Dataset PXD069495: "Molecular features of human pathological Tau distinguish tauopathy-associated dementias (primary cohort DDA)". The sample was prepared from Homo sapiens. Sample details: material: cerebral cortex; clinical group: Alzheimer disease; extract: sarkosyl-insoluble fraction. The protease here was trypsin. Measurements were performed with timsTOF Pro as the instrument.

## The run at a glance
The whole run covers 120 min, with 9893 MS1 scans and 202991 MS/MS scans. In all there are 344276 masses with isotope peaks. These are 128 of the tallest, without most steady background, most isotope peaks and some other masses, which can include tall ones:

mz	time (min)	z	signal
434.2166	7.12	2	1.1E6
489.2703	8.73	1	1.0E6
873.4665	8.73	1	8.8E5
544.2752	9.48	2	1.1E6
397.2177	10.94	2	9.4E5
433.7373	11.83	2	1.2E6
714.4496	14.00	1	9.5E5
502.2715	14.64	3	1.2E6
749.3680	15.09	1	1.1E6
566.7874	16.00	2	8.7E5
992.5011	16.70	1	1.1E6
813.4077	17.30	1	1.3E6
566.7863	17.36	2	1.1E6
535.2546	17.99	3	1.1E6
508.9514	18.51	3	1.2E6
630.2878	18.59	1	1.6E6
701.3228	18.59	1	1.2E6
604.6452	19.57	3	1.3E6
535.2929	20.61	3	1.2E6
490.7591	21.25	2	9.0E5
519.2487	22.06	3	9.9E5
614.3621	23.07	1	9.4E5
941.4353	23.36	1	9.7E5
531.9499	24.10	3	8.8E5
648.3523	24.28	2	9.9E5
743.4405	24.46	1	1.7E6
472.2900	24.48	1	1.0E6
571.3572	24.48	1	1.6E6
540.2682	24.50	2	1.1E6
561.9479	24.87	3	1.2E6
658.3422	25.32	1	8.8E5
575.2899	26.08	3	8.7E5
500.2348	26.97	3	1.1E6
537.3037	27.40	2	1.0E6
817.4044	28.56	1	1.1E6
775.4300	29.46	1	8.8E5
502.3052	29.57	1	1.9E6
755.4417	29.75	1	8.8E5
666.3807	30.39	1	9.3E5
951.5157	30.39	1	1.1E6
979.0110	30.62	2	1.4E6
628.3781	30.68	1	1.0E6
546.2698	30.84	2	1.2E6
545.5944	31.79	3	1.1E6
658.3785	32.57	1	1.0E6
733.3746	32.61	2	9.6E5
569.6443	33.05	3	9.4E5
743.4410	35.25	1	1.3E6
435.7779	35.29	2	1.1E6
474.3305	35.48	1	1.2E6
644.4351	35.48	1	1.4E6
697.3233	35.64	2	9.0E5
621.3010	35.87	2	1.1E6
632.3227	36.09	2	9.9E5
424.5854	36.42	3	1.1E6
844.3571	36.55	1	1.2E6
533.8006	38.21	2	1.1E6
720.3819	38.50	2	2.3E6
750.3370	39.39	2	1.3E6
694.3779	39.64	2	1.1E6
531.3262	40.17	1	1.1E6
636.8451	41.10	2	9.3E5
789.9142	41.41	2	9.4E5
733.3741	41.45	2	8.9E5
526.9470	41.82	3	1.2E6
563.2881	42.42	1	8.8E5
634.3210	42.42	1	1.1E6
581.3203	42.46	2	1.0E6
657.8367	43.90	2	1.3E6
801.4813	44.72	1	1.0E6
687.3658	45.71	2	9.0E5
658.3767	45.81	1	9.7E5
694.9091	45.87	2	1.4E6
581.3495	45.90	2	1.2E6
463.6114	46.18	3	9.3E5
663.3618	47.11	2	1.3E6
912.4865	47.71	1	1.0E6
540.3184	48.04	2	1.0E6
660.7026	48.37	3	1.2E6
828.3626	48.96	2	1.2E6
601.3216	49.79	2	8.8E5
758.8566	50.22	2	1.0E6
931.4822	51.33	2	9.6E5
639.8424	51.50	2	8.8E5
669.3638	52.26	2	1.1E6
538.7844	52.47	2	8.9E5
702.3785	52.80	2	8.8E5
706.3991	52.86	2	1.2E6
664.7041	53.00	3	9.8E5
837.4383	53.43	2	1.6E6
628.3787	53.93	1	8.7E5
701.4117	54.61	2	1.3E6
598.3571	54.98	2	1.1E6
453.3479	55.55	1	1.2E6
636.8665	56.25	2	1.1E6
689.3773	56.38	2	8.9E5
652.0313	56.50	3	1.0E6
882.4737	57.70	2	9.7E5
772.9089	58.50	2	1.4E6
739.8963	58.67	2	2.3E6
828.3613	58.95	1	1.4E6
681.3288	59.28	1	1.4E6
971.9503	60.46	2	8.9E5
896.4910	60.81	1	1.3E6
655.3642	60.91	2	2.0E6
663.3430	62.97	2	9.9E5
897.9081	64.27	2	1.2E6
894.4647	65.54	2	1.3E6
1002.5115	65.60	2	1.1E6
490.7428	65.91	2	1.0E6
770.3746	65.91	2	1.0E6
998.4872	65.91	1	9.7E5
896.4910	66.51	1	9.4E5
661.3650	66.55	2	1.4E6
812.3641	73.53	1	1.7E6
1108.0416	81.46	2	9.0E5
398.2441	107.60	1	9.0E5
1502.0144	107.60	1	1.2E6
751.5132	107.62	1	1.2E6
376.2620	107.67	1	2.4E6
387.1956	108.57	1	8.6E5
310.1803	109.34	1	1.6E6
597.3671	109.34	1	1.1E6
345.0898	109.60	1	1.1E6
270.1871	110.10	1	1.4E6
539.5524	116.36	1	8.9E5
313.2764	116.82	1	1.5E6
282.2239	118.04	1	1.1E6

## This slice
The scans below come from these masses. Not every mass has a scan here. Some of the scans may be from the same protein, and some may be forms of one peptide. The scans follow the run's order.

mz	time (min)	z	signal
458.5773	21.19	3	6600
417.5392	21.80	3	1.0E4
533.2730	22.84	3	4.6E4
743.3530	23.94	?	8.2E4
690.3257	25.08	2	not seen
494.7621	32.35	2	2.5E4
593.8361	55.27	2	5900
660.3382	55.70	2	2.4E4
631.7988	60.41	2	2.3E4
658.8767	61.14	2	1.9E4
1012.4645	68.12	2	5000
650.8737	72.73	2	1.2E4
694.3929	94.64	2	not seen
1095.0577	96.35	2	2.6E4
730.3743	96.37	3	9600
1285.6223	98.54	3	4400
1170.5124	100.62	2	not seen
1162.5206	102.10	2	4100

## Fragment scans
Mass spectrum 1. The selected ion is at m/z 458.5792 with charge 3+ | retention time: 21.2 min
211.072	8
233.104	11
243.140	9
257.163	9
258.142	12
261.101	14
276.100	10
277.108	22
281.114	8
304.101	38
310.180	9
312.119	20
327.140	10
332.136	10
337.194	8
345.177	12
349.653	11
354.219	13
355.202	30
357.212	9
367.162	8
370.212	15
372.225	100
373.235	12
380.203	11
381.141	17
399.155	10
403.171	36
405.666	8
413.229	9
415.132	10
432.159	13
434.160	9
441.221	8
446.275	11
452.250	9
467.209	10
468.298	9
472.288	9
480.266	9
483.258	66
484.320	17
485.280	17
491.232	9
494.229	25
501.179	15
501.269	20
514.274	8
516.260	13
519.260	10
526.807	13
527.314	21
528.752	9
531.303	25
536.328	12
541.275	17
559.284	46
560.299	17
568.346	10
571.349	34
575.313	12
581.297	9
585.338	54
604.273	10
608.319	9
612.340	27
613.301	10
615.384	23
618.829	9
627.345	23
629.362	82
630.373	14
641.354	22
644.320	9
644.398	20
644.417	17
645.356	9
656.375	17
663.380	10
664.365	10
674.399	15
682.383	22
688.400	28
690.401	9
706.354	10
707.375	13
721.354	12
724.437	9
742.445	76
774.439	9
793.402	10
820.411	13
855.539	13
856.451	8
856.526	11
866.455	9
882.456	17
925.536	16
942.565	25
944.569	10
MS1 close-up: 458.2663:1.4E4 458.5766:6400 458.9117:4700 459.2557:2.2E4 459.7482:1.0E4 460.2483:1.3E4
Match: C(pam)EQSLLKEPQK - very strong, 99%
Source protein: Neurochondrin (NCDN, Q9UBB6)
Annotated peaks:
mz,ion
372.23,y(3)
501.27,y(4)
629.36,y(5)
742.45,y(6)
855.54,y(7)
942.57,y(8)
304.10,b(2)
432.16,b(3)
257.16,y(2)-H2O
258.14,y(2)-NH3
355.20,y(3)-NH3
483.26,y(4)-H2O
612.34,y(5)-NH3
724.44,y(6)-H2O
925.54,y(8)-NH3
526.81,y(9)-H2O++
415.13,b(3)-NH3
501.18,b(4)-H2O
541.28,b(9)-H2O++
276.10,a(2)

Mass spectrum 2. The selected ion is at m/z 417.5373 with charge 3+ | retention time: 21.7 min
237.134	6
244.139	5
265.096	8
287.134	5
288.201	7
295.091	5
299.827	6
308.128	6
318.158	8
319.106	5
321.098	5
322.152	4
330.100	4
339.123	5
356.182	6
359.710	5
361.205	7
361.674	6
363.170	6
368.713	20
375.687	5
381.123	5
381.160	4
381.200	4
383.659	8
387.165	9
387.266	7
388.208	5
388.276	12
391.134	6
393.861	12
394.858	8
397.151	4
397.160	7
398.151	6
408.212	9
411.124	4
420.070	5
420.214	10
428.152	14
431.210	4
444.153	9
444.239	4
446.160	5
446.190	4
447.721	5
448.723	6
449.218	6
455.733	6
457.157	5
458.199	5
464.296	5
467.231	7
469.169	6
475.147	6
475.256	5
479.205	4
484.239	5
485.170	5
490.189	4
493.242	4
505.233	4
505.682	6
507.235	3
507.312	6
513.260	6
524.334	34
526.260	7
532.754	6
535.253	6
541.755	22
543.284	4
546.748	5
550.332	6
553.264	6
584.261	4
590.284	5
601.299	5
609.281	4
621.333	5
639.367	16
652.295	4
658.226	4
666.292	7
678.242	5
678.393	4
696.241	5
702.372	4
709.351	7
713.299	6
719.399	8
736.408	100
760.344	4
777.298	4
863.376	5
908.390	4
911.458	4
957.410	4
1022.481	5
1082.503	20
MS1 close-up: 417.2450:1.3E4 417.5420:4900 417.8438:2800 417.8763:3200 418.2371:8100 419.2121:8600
Match: APDGC(pam)PDHVLR - very strong, 99%
Source protein: Neurochondrin (NCDN, Q9UBB6)
Annotated peaks:
mz,ion
288.20,y(2)
387.27,y(3)
524.33,y(4)
639.37,y(5)
736.41,y(6)
368.71,y(6)++
455.73,y(7)++
484.24,y(8)++
1082.50,y(9)
541.76,y(9)++
590.28,y(10)++
507.31,y(4)-NH3
359.71,y(6)-H2O++
532.75,y(9)-H2O++
444.15,internal-PDGC(pam)

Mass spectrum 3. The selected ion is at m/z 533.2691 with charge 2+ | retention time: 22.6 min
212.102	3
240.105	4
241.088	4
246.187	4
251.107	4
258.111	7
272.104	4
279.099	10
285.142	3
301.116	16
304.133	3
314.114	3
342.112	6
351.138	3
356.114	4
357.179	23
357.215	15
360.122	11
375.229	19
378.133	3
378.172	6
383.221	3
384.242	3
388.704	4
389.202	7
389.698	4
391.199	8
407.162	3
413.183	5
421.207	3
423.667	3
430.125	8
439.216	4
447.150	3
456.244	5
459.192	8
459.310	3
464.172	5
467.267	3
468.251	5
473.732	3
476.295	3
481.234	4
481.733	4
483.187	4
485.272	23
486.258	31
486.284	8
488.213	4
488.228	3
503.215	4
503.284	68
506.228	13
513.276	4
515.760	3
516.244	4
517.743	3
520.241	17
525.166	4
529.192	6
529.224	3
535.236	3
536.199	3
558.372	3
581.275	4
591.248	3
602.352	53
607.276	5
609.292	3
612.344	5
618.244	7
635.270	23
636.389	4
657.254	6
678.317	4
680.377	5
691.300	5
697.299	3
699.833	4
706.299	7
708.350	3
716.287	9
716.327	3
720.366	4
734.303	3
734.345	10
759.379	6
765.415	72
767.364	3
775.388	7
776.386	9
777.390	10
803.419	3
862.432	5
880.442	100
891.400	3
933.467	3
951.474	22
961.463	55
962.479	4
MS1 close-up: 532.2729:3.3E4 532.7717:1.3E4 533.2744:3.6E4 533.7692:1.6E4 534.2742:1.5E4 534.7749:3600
Match: NADYVQEVK - very strong, 99%
Source protein: Synaptic vesicle membrane protein VAT-1 homolog-like (VAT1L, Q9HCJ6)
Annotated peaks:
mz,ion
375.23,y(3)
503.28,y(4)
602.35,y(5)
765.42,y(6)
880.44,y(7)
951.47,y(8)
301.12,b(3)
464.17,b(4)
691.30,b(6)
357.22,y(3)-H2O
485.27,y(4)-H2O
486.26,y(4)-NH3
862.43,y(7)-H2O
933.47,y(8)-H2O
447.15,b(4)-NH3
279.10,internal-DY
357.18,internal-VQE
391.20,internal-YVQ
456.24,internal-VQEV
506.23,internal-DYVQ
520.24,internal-YVQE

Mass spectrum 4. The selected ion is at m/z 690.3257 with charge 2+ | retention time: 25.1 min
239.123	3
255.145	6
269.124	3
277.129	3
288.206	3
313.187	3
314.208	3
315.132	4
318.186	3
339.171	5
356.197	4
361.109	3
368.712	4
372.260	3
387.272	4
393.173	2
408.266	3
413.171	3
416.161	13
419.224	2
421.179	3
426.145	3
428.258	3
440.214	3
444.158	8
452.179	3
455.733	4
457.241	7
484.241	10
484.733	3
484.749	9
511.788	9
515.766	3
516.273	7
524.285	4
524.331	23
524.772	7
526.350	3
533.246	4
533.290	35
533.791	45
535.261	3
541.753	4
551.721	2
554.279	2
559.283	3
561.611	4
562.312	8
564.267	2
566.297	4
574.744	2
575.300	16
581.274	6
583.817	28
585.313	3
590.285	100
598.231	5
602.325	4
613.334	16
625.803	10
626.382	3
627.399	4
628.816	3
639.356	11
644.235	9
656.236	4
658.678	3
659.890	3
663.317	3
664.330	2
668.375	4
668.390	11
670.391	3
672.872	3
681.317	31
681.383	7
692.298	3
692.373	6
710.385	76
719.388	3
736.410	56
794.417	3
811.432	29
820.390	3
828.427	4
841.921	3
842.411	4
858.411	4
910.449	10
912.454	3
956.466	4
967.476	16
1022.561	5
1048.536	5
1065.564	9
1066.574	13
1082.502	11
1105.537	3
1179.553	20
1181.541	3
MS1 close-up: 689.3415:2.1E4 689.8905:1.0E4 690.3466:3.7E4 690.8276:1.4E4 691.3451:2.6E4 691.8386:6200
Against scan 2, the neutral mass is about 129.05 Da heavier. Shared peaks include that scan's y(5), y(6), y(6)++, y(7)++, y(8)++, y(9), y(9)++ and y(10)++.
Match: EAPDGC(pam)PDHVLR - very strong, 99%
Source protein: Neurochondrin (NCDN, Q9UBB6)
Annotated peaks:
mz,ion
288.21,y(2)
387.27,y(3)
524.33,y(4)
639.36,y(5)
736.41,y(6)
368.71,y(6)++
910.45,y(7)
455.73,y(7)++
967.48,y(8)
484.24,y(8)++
1082.50,y(9)
541.75,y(9)++
1179.55,y(10)
590.29,y(10)++
625.80,y(11)++
413.17,b(4)
644.24,b(6)
719.39,y(6)-NH3
533.25,y(9)-NH3++
581.27,y(10)-H2O++
452.18,b(5)-H2O
681.32,parent-H2O++
444.16,internal-PDGC(pam)
656.24,internal-PDGC(pam)PD

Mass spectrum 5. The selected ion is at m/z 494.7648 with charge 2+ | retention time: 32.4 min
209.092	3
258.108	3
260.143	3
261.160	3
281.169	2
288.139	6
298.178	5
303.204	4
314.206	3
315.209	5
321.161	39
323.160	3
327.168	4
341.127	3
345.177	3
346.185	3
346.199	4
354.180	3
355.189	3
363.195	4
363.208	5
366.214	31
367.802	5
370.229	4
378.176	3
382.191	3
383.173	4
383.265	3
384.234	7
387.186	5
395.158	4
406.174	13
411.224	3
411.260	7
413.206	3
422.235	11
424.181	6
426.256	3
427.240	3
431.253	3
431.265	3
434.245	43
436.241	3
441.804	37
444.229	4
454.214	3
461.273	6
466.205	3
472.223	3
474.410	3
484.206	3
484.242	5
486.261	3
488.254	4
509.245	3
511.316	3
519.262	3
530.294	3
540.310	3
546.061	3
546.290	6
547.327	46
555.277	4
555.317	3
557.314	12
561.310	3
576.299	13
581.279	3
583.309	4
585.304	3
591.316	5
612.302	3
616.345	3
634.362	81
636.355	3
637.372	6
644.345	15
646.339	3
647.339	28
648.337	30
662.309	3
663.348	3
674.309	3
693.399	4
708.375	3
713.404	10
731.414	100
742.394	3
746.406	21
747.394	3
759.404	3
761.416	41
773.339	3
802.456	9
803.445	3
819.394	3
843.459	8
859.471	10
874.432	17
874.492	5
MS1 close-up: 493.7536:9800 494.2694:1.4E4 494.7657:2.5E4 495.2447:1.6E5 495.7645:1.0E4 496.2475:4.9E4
Match: EGAPSLLC(pam)K - very strong, 99%
Source protein: Neurochondrin (NCDN, Q9UBB6)
Annotated peaks:
mz,ion
321.16,y(2)
434.25,y(3)
547.33,y(4)
634.36,y(5)
731.41,y(6)
366.21,y(6)++
802.46,y(7)
859.47,y(8)
258.11,b(3)
555.28,b(6)
530.29,y(4)-NH3
616.35,y(5)-H2O
713.40,y(6)-H2O
424.18,b(5)-H2O
260.14,internal-LC(pam)-CO
288.14,internal-LC(pam)
298.18,internal-PSL
314.21,internal-SLL
411.26,internal-PSLL
488.25,internal-SLLC(pam)
585.30,internal-PSLLC(pam)

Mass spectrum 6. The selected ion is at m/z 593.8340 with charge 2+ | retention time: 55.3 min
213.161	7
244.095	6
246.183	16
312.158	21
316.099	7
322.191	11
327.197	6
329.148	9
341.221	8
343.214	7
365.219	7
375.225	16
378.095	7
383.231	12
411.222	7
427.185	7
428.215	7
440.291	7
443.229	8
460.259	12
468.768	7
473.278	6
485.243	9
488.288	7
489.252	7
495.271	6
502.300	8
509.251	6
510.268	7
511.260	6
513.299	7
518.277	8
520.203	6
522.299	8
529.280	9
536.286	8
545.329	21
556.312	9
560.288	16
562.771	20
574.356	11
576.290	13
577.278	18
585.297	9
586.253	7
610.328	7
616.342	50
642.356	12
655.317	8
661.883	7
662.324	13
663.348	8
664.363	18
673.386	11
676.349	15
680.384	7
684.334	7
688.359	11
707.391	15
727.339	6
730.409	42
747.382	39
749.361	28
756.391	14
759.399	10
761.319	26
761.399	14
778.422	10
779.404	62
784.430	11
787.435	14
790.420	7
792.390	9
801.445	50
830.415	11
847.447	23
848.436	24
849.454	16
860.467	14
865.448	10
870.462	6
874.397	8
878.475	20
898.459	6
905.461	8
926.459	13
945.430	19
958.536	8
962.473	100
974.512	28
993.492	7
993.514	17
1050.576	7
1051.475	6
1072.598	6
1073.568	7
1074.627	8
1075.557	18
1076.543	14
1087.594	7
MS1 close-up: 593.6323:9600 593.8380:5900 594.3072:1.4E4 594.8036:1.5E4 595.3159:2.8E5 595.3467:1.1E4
Match: LVNLAC(pam)VEVR - strong, 90%
Source protein: Neurochondrin (NCDN, Q9UBB6)
Annotated peaks:
mz,ion
502.30,y(4)
676.35,y(5)
747.38,y(6)
860.47,y(7)
974.51,y(8)
1073.57,y(9)
213.16,b(2)
327.20,b(3)
440.29,b(4)
784.43,b(7)

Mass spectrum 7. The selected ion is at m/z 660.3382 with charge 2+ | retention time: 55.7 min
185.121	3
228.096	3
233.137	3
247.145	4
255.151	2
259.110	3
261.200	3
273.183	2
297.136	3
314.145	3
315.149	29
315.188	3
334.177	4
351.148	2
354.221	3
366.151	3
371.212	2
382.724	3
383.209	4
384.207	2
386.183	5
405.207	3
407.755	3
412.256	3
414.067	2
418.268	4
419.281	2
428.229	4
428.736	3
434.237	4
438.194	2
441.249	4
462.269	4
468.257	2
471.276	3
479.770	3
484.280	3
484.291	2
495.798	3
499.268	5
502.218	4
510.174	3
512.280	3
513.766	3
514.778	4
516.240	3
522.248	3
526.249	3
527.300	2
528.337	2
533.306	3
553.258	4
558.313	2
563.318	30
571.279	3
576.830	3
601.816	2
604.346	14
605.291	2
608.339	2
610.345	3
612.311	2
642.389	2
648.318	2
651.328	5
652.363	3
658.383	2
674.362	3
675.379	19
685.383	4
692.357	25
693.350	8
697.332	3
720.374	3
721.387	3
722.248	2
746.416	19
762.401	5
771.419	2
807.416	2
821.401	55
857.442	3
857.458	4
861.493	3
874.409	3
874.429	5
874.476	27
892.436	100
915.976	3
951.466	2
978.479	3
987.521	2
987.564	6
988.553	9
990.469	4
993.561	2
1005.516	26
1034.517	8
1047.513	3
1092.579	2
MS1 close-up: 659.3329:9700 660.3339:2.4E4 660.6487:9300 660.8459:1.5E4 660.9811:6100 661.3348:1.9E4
Match: GAWLAEETSSLR - very strong, 99%
Source protein: Neurochondrin (NCDN, Q9UBB6)
Annotated peaks:
mz,ion
462.27,y(4)
563.32,y(5)
692.36,y(6)
821.40,y(7)
892.44,y(8)
1005.52,y(9)
315.15,b(3)
428.23,b(4)
499.27,b(5)
874.43,y(8)-H2O
987.52,y(9)-H2O
297.14,b(3)-H2O
651.33,parent-H2O++

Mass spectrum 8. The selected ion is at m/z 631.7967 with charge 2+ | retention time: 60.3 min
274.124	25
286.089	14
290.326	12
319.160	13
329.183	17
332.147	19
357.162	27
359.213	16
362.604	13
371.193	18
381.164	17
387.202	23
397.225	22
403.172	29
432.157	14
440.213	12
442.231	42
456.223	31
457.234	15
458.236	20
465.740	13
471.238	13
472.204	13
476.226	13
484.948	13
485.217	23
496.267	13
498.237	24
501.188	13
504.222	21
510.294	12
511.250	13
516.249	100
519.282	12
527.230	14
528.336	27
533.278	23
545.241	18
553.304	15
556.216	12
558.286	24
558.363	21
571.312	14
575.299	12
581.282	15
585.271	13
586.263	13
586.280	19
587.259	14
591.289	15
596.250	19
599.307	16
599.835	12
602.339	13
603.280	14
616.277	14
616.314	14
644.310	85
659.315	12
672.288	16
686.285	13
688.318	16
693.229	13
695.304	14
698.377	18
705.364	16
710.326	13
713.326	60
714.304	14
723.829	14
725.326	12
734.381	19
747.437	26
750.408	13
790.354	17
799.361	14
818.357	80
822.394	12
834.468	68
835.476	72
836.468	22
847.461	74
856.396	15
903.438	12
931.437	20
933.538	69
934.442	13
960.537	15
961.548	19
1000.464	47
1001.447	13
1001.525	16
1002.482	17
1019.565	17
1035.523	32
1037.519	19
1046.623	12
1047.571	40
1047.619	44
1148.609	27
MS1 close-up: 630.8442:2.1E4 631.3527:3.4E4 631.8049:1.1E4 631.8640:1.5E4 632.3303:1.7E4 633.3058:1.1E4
Match: MAALEQC(pam)LSEP - very strong, 98%
Source protein: Neurochondrin (NCDN, Q9UBB6)
Annotated peaks:
mz,ion
332.15,y(3)
274.12,b(3)
387.20,b(4)
516.25,b(5)
644.31,b(6)
818.36,b(7)
931.44,b(8)
498.24,b(5)-H2O
1000.46,b(9)-H2O
1001.45,b(9)-NH3
359.21,a(4)
616.31,a(6)

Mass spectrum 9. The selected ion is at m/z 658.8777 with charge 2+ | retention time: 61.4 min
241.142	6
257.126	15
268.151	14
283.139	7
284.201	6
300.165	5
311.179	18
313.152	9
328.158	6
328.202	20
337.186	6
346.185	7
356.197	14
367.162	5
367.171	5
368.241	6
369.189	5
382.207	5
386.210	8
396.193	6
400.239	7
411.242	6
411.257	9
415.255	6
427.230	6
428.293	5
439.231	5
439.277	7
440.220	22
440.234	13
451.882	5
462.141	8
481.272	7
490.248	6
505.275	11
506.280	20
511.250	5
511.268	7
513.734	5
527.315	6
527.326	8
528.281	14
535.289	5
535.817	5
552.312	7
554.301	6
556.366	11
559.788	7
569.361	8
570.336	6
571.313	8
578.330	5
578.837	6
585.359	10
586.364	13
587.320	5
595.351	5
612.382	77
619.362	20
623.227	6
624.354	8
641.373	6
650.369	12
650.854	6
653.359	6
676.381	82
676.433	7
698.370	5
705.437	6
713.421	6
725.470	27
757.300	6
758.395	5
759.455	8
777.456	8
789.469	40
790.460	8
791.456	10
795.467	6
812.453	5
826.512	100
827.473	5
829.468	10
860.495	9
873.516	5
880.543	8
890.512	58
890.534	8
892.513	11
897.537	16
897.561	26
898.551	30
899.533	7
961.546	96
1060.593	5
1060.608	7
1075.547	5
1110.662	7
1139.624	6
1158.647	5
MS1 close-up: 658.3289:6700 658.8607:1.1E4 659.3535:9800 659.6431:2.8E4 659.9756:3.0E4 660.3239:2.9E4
Match: AANVATLGLLM(ox)AR - very strong, 99%
Source protein: Neurochondrin (NCDN, Q9UBB6)
Annotated peaks:
mz,ion
506.28,y(4)
619.36,y(5)
676.38,y(6)
789.47,y(7)
890.51,y(8)
961.55,y(9)
481.27,y(9)++
1060.61,y(10)
257.13,b(3)
356.20,b(4)
427.23,b(5)
528.28,b(6)
641.37,b(7)
698.37,b(8)
612.38,y(6)-CH4SO
725.47,y(7)-CH4SO
826.51,y(8)-CH4SO
1110.66,y(11)-CH4SO
578.84,y(11)-H2O++
511.25,b(6)-NH3
650.37,parent-NH3++

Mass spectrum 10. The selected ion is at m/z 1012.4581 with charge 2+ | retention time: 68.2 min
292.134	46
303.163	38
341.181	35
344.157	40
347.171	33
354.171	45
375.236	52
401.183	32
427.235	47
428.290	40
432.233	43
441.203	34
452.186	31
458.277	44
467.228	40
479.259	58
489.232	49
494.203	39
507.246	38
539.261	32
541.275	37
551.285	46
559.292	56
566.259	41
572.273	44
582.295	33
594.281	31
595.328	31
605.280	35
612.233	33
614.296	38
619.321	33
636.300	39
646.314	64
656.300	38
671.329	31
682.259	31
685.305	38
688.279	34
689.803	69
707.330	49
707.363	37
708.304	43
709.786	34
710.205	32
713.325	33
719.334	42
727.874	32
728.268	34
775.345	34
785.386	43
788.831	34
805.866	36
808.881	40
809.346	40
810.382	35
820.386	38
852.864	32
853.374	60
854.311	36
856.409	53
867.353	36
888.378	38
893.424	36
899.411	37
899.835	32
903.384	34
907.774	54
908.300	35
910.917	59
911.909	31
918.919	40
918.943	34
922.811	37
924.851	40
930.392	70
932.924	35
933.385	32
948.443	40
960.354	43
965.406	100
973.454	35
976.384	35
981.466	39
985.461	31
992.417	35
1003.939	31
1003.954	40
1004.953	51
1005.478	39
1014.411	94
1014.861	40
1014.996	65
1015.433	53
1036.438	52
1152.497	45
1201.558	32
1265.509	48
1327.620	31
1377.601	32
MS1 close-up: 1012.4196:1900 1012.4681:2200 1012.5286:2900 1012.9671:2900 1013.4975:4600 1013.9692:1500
Match: TLYEEAEEANDLSQQVAN - strong, 85%
Source protein: Neurochondrin (NCDN, Q9UBB6)
Annotated peaks:
mz,ion
303.16,y(3)
559.29,y(5)
646.31,y(6)
507.25,b(4)
636.30,b(5)
707.33,b(6)
965.41,b(8)
1036.44,b(9)
1265.51,b(11)
856.41,y(8)-H2O
489.23,b(4)-H2O
1003.94,parent-NH3++

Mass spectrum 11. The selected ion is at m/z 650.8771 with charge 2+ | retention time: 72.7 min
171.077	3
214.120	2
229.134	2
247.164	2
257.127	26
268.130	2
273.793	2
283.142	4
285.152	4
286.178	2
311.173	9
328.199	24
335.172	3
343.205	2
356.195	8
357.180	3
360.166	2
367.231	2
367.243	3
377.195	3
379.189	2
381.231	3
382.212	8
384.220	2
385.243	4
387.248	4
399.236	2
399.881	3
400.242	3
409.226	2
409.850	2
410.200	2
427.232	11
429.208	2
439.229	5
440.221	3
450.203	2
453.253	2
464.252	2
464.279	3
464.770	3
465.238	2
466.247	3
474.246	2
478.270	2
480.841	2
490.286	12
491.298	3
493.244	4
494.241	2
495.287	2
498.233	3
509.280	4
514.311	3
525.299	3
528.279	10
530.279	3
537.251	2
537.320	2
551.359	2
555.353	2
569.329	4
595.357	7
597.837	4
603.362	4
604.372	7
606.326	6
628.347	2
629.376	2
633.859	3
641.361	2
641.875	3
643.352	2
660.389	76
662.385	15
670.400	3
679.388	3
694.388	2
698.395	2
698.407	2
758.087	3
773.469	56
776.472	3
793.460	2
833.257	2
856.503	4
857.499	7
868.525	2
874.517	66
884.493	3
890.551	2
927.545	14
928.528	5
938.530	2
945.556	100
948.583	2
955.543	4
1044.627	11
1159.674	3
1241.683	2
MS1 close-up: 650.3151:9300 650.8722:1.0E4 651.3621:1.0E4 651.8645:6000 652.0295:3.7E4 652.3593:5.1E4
Against scan 9, the neutral mass is about 16.00 Da lighter. The peaks in common include that scan's b(3), b(4), b(5), b(6) and b(7). Shifted by that mass: scan 9's y(4) to 490.29, y(5) to 603.36, y(6) to 660.39, y(7) to 773.47, y(8) to 874.52.
Match: AANVATLGLLMAR - very strong, 99%
Source protein: Neurochondrin (NCDN, Q9UBB6)
Annotated peaks:
mz,ion
377.20,y(3)
490.29,y(4)
603.36,y(5)
660.39,y(6)
773.47,y(7)
874.52,y(8)
945.56,y(9)
1044.63,y(10)
257.13,b(3)
356.20,b(4)
427.23,b(5)
528.28,b(6)
641.36,b(7)
698.40,b(8)
360.17,y(3)-NH3
643.35,y(6)-NH3
856.50,y(8)-H2O
857.50,y(8)-NH3
927.55,y(9)-H2O
928.53,y(9)-NH3
464.28,y(9)-H2O++
464.77,y(9)-NH3++
514.31,y(10)-NH3++
409.23,b(5)-H2O
410.20,b(5)-NH3
793.46,b(9)-H2O
328.20,a(4)
399.24,a(5)
641.88,parent-H2O++
214.12,internal-NV
286.18,internal-ATL
385.24,internal-VATL

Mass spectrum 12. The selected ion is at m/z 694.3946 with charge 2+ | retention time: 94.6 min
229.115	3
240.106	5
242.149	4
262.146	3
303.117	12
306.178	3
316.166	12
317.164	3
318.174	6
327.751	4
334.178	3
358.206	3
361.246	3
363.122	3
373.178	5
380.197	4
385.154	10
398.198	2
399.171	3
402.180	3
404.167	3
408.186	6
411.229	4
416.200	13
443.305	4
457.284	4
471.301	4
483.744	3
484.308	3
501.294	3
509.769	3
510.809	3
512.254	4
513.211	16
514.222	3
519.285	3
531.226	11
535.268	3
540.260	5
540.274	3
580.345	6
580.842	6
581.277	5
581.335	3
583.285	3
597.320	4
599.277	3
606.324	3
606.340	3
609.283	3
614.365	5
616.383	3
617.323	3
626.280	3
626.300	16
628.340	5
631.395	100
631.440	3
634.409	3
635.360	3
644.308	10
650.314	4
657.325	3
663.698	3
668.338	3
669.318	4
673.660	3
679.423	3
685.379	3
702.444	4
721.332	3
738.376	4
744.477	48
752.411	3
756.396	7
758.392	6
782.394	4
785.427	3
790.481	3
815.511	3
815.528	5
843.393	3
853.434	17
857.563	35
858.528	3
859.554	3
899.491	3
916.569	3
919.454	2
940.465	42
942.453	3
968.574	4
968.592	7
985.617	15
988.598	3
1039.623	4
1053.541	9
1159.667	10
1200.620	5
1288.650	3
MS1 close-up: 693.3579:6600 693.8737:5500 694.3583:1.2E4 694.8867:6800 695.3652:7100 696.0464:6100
Match: EVC(pam)QLLPFLVR - very strong, 99%
Source protein: Neurochondrin (NCDN, Q9UBB6)
Annotated peaks:
mz,ion
631.40,y(5)
744.48,y(6)
857.56,y(7)
985.62,y(8)
1159.67,y(9)
580.35,y(9)++
229.12,b(2)
531.23,b(4)
644.31,b(5)
614.37,y(5)-NH3
968.59,y(8)-NH3
385.15,b(3)-H2O
513.21,b(4)-H2O
626.30,b(5)-H2O
685.38,parent-H2O++
242.15,internal-QL
402.18,internal-VC(pam)Q
416.20,internal-C(pam)QL
457.28,internal-PFLV
471.30,internal-LLPF
580.84,y(9)++ iso1
Probable co-eluting peptide: GVDEATIIDILTK, 2+, precursor 694.39. Ions: y(3) 361.25, y(6) 702.44, y(7) 815.53, y(8) 916.57

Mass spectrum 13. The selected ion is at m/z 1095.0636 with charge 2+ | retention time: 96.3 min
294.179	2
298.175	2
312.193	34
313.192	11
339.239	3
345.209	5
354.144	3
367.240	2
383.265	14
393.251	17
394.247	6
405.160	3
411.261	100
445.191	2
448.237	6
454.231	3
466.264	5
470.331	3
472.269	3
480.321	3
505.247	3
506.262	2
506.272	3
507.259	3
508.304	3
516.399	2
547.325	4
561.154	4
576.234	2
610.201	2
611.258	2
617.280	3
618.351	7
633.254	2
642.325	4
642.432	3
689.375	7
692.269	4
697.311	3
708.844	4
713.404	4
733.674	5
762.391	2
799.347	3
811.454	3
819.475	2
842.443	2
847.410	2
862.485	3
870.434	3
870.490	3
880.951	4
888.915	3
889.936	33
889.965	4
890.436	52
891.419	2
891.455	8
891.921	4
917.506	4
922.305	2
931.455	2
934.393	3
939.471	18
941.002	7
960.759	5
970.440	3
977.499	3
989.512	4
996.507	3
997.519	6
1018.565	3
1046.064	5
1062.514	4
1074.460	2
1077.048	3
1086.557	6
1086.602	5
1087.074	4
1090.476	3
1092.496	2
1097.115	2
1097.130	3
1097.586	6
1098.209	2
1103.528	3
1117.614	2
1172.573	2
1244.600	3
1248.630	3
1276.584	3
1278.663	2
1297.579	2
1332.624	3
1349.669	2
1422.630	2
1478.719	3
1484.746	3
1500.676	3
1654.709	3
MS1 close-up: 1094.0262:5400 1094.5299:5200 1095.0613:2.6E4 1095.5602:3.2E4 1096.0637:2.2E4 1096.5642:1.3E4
Match: TPLVPGFEC(pam)SGIVEALGDSVK - strong, 90%
Source protein: Synaptic vesicle membrane protein VAT-1 homolog-like (VAT1L, Q9HCJ6)
Annotated peaks:
mz,ion
448.24,y(4)
618.35,y(6)
689.38,y(7)
917.51,y(9)
889.94,y(17)++
939.47,y(18)++
312.19,b(3)
411.26,b(4)
508.30,b(5)
294.18,b(3)-H2O
393.25,b(4)-H2O
547.33,b(6)-H2O
383.27,a(4)
480.32,a(5)
1086.56,parent-NH3++
692.27,internal-PGFEC(pam)S
890.44,y(17)++ iso1

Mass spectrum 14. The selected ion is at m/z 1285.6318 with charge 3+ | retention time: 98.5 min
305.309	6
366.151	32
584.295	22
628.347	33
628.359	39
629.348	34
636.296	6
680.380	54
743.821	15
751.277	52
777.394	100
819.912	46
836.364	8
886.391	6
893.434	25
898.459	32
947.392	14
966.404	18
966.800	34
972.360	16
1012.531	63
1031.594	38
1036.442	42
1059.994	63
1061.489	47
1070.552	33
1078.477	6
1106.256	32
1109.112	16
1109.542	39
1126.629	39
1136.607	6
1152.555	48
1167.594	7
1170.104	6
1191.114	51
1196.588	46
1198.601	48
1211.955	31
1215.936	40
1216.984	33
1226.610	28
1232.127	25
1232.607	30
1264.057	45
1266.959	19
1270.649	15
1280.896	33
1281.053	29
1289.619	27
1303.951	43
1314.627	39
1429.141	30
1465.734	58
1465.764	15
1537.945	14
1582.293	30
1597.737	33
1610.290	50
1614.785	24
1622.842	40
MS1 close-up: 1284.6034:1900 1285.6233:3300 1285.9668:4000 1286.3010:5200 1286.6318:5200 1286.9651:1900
Match: TLYEEAEEANDLSQQVANLAISPTTPGPTWPGDALR - weak, 60%
Source protein: Neurochondrin (NCDN, Q9UBB6), if the peptide is right
Annotated peaks:
mz,ion
628.35,y(6)
1465.73,y(14)
1610.29,y(31)++
836.36,b(7)
1036.44,b(9)
947.39,b(8)-H2O

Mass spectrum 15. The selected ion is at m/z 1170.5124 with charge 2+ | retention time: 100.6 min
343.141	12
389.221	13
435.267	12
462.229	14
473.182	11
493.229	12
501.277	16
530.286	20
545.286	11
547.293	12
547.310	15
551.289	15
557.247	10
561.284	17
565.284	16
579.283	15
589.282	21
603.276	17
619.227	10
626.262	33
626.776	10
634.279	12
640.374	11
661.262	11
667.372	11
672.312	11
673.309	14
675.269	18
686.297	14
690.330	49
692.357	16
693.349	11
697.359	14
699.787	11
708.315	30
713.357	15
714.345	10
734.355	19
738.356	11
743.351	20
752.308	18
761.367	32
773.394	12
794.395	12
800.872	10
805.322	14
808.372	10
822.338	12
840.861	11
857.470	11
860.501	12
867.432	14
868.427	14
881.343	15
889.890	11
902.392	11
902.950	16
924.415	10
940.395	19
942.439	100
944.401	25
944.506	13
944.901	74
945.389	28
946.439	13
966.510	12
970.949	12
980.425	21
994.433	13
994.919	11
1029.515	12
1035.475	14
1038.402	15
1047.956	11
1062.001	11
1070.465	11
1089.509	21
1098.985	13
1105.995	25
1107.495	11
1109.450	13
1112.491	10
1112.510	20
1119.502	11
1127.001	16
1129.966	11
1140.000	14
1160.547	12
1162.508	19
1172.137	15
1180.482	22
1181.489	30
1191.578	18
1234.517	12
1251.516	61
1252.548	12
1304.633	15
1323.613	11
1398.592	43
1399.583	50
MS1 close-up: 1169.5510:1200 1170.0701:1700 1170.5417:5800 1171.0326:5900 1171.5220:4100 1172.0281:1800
Match: IPDDM(ox)SFSEAAAFPMNFVTAY - moderate, 75%; IP(ox)DDMSFSEAAAFPMNFVTAY - very weak, 15%
Source protein: Synaptic vesicle membrane protein VAT-1 homolog-like (VAT1L, Q9HCJ6)
Annotated peaks under the best match:
mz,ion
714.35,y(6)
942.44,y(8)
1089.51,y(9)
1160.55,y(10)
675.27,b(6)
822.34,b(7)
1038.40,b(9)
1109.45,b(10)
1180.48,b(11)
1251.52,b(12)
1398.59,b(13)
1181.49,b(11) iso1
1399.58,b(13) iso1

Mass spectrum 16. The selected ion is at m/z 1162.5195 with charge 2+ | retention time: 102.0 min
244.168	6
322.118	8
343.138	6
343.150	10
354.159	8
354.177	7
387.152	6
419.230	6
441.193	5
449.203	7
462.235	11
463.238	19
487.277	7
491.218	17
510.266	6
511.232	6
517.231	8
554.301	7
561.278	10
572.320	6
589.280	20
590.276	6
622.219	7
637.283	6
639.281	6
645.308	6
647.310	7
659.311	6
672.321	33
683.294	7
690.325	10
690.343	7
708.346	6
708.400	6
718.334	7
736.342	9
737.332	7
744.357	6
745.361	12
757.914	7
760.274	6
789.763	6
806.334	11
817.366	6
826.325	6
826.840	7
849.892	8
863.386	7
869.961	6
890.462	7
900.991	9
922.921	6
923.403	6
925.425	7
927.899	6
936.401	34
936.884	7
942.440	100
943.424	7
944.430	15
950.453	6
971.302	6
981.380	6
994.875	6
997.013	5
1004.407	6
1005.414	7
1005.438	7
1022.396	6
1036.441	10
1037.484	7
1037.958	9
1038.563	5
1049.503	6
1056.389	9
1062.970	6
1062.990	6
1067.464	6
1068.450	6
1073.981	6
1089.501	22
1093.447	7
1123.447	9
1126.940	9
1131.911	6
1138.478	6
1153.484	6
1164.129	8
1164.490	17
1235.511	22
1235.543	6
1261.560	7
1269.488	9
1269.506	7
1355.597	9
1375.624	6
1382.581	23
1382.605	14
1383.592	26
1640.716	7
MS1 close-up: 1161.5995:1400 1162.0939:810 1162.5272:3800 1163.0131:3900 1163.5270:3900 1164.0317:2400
Match: IPDDMSFSEAAAFPMNFVTAY - strong, 90%
Source protein: Synaptic vesicle membrane protein VAT-1 homolog-like (VAT1L, Q9HCJ6)
Annotated peaks:
mz,ion
354.16,y(3)
942.44,y(8)
1089.50,y(9)
441.19,b(4)
806.33,b(7)
1022.40,b(9)
1093.45,b(10)
1164.49,b(11)
1235.51,b(12)
1382.61,b(13)
925.43,y(8)-NH3
1004.41,b(9)-H2O
1153.48,parent-H2O++
462.24,internal-NFVT
589.28,internal-PMNFV
690.33,internal-PMNFVT
1005.41,b(9)-H2O iso1

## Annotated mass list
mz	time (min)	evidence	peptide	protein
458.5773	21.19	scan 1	C(pam)EQSLLKEPQK	NCDN
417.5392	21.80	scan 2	APDGC(pam)PDHVLR	NCDN
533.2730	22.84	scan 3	NADYVQEVK	VAT1L
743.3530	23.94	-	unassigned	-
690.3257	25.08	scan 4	EAPDGC(pam)PDHVLR	NCDN
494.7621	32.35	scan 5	EGAPSLLC(pam)K	NCDN
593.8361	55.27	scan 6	LVNLAC(pam)VEVR	NCDN
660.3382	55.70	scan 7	GAWLAEETSSLR	NCDN
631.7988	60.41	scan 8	MAALEQC(pam)LSEP	NCDN
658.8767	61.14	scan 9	AANVATLGLLM(ox)AR	NCDN
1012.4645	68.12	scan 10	TLYEEAEEANDLSQQVAN	NCDN
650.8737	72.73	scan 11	AANVATLGLLMAR	NCDN
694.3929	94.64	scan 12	EVC(pam)QLLPFLVR	NCDN
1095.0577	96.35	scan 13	TPLVPGFEC(pam)SGIVEALGDSVK	VAT1L
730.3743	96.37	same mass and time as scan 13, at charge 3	TPLVPGFEC(pam)SGIVEALGDSVK	VAT1L
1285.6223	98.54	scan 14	TLYEEAEEANDLSQQVANLAISPTTPGPTWPGDALR (uncertain)	NCDN, if the peptide is right
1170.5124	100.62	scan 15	IPDDM(ox)SFSEAAAFPMNFVTAY (site uncertain)	VAT1L
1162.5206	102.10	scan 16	IPDDMSFSEAAAFPMNFVTAY	VAT1L

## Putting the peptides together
- Scans 1, 2, 4, 5, 6, 7, 8, 9, 10, 11 and 12: 10 peptides of Neurochondrin (NCDN, Q9UBB6). These scans cover residues 93-104, 310-319, 351-361, 400-411, 413-423, 427-444, 484-492, 566-578 and 719-729 of its 729 residues. Scan 14 may belong here too.
- Scans 3, 13, 15 and 16: 3 peptides of Synaptic vesicle membrane protein VAT-1 homolog-like (VAT1L, Q9HCJ6). These scans cover residues 98-118, 149-169 and 232-240 of its 419 residues.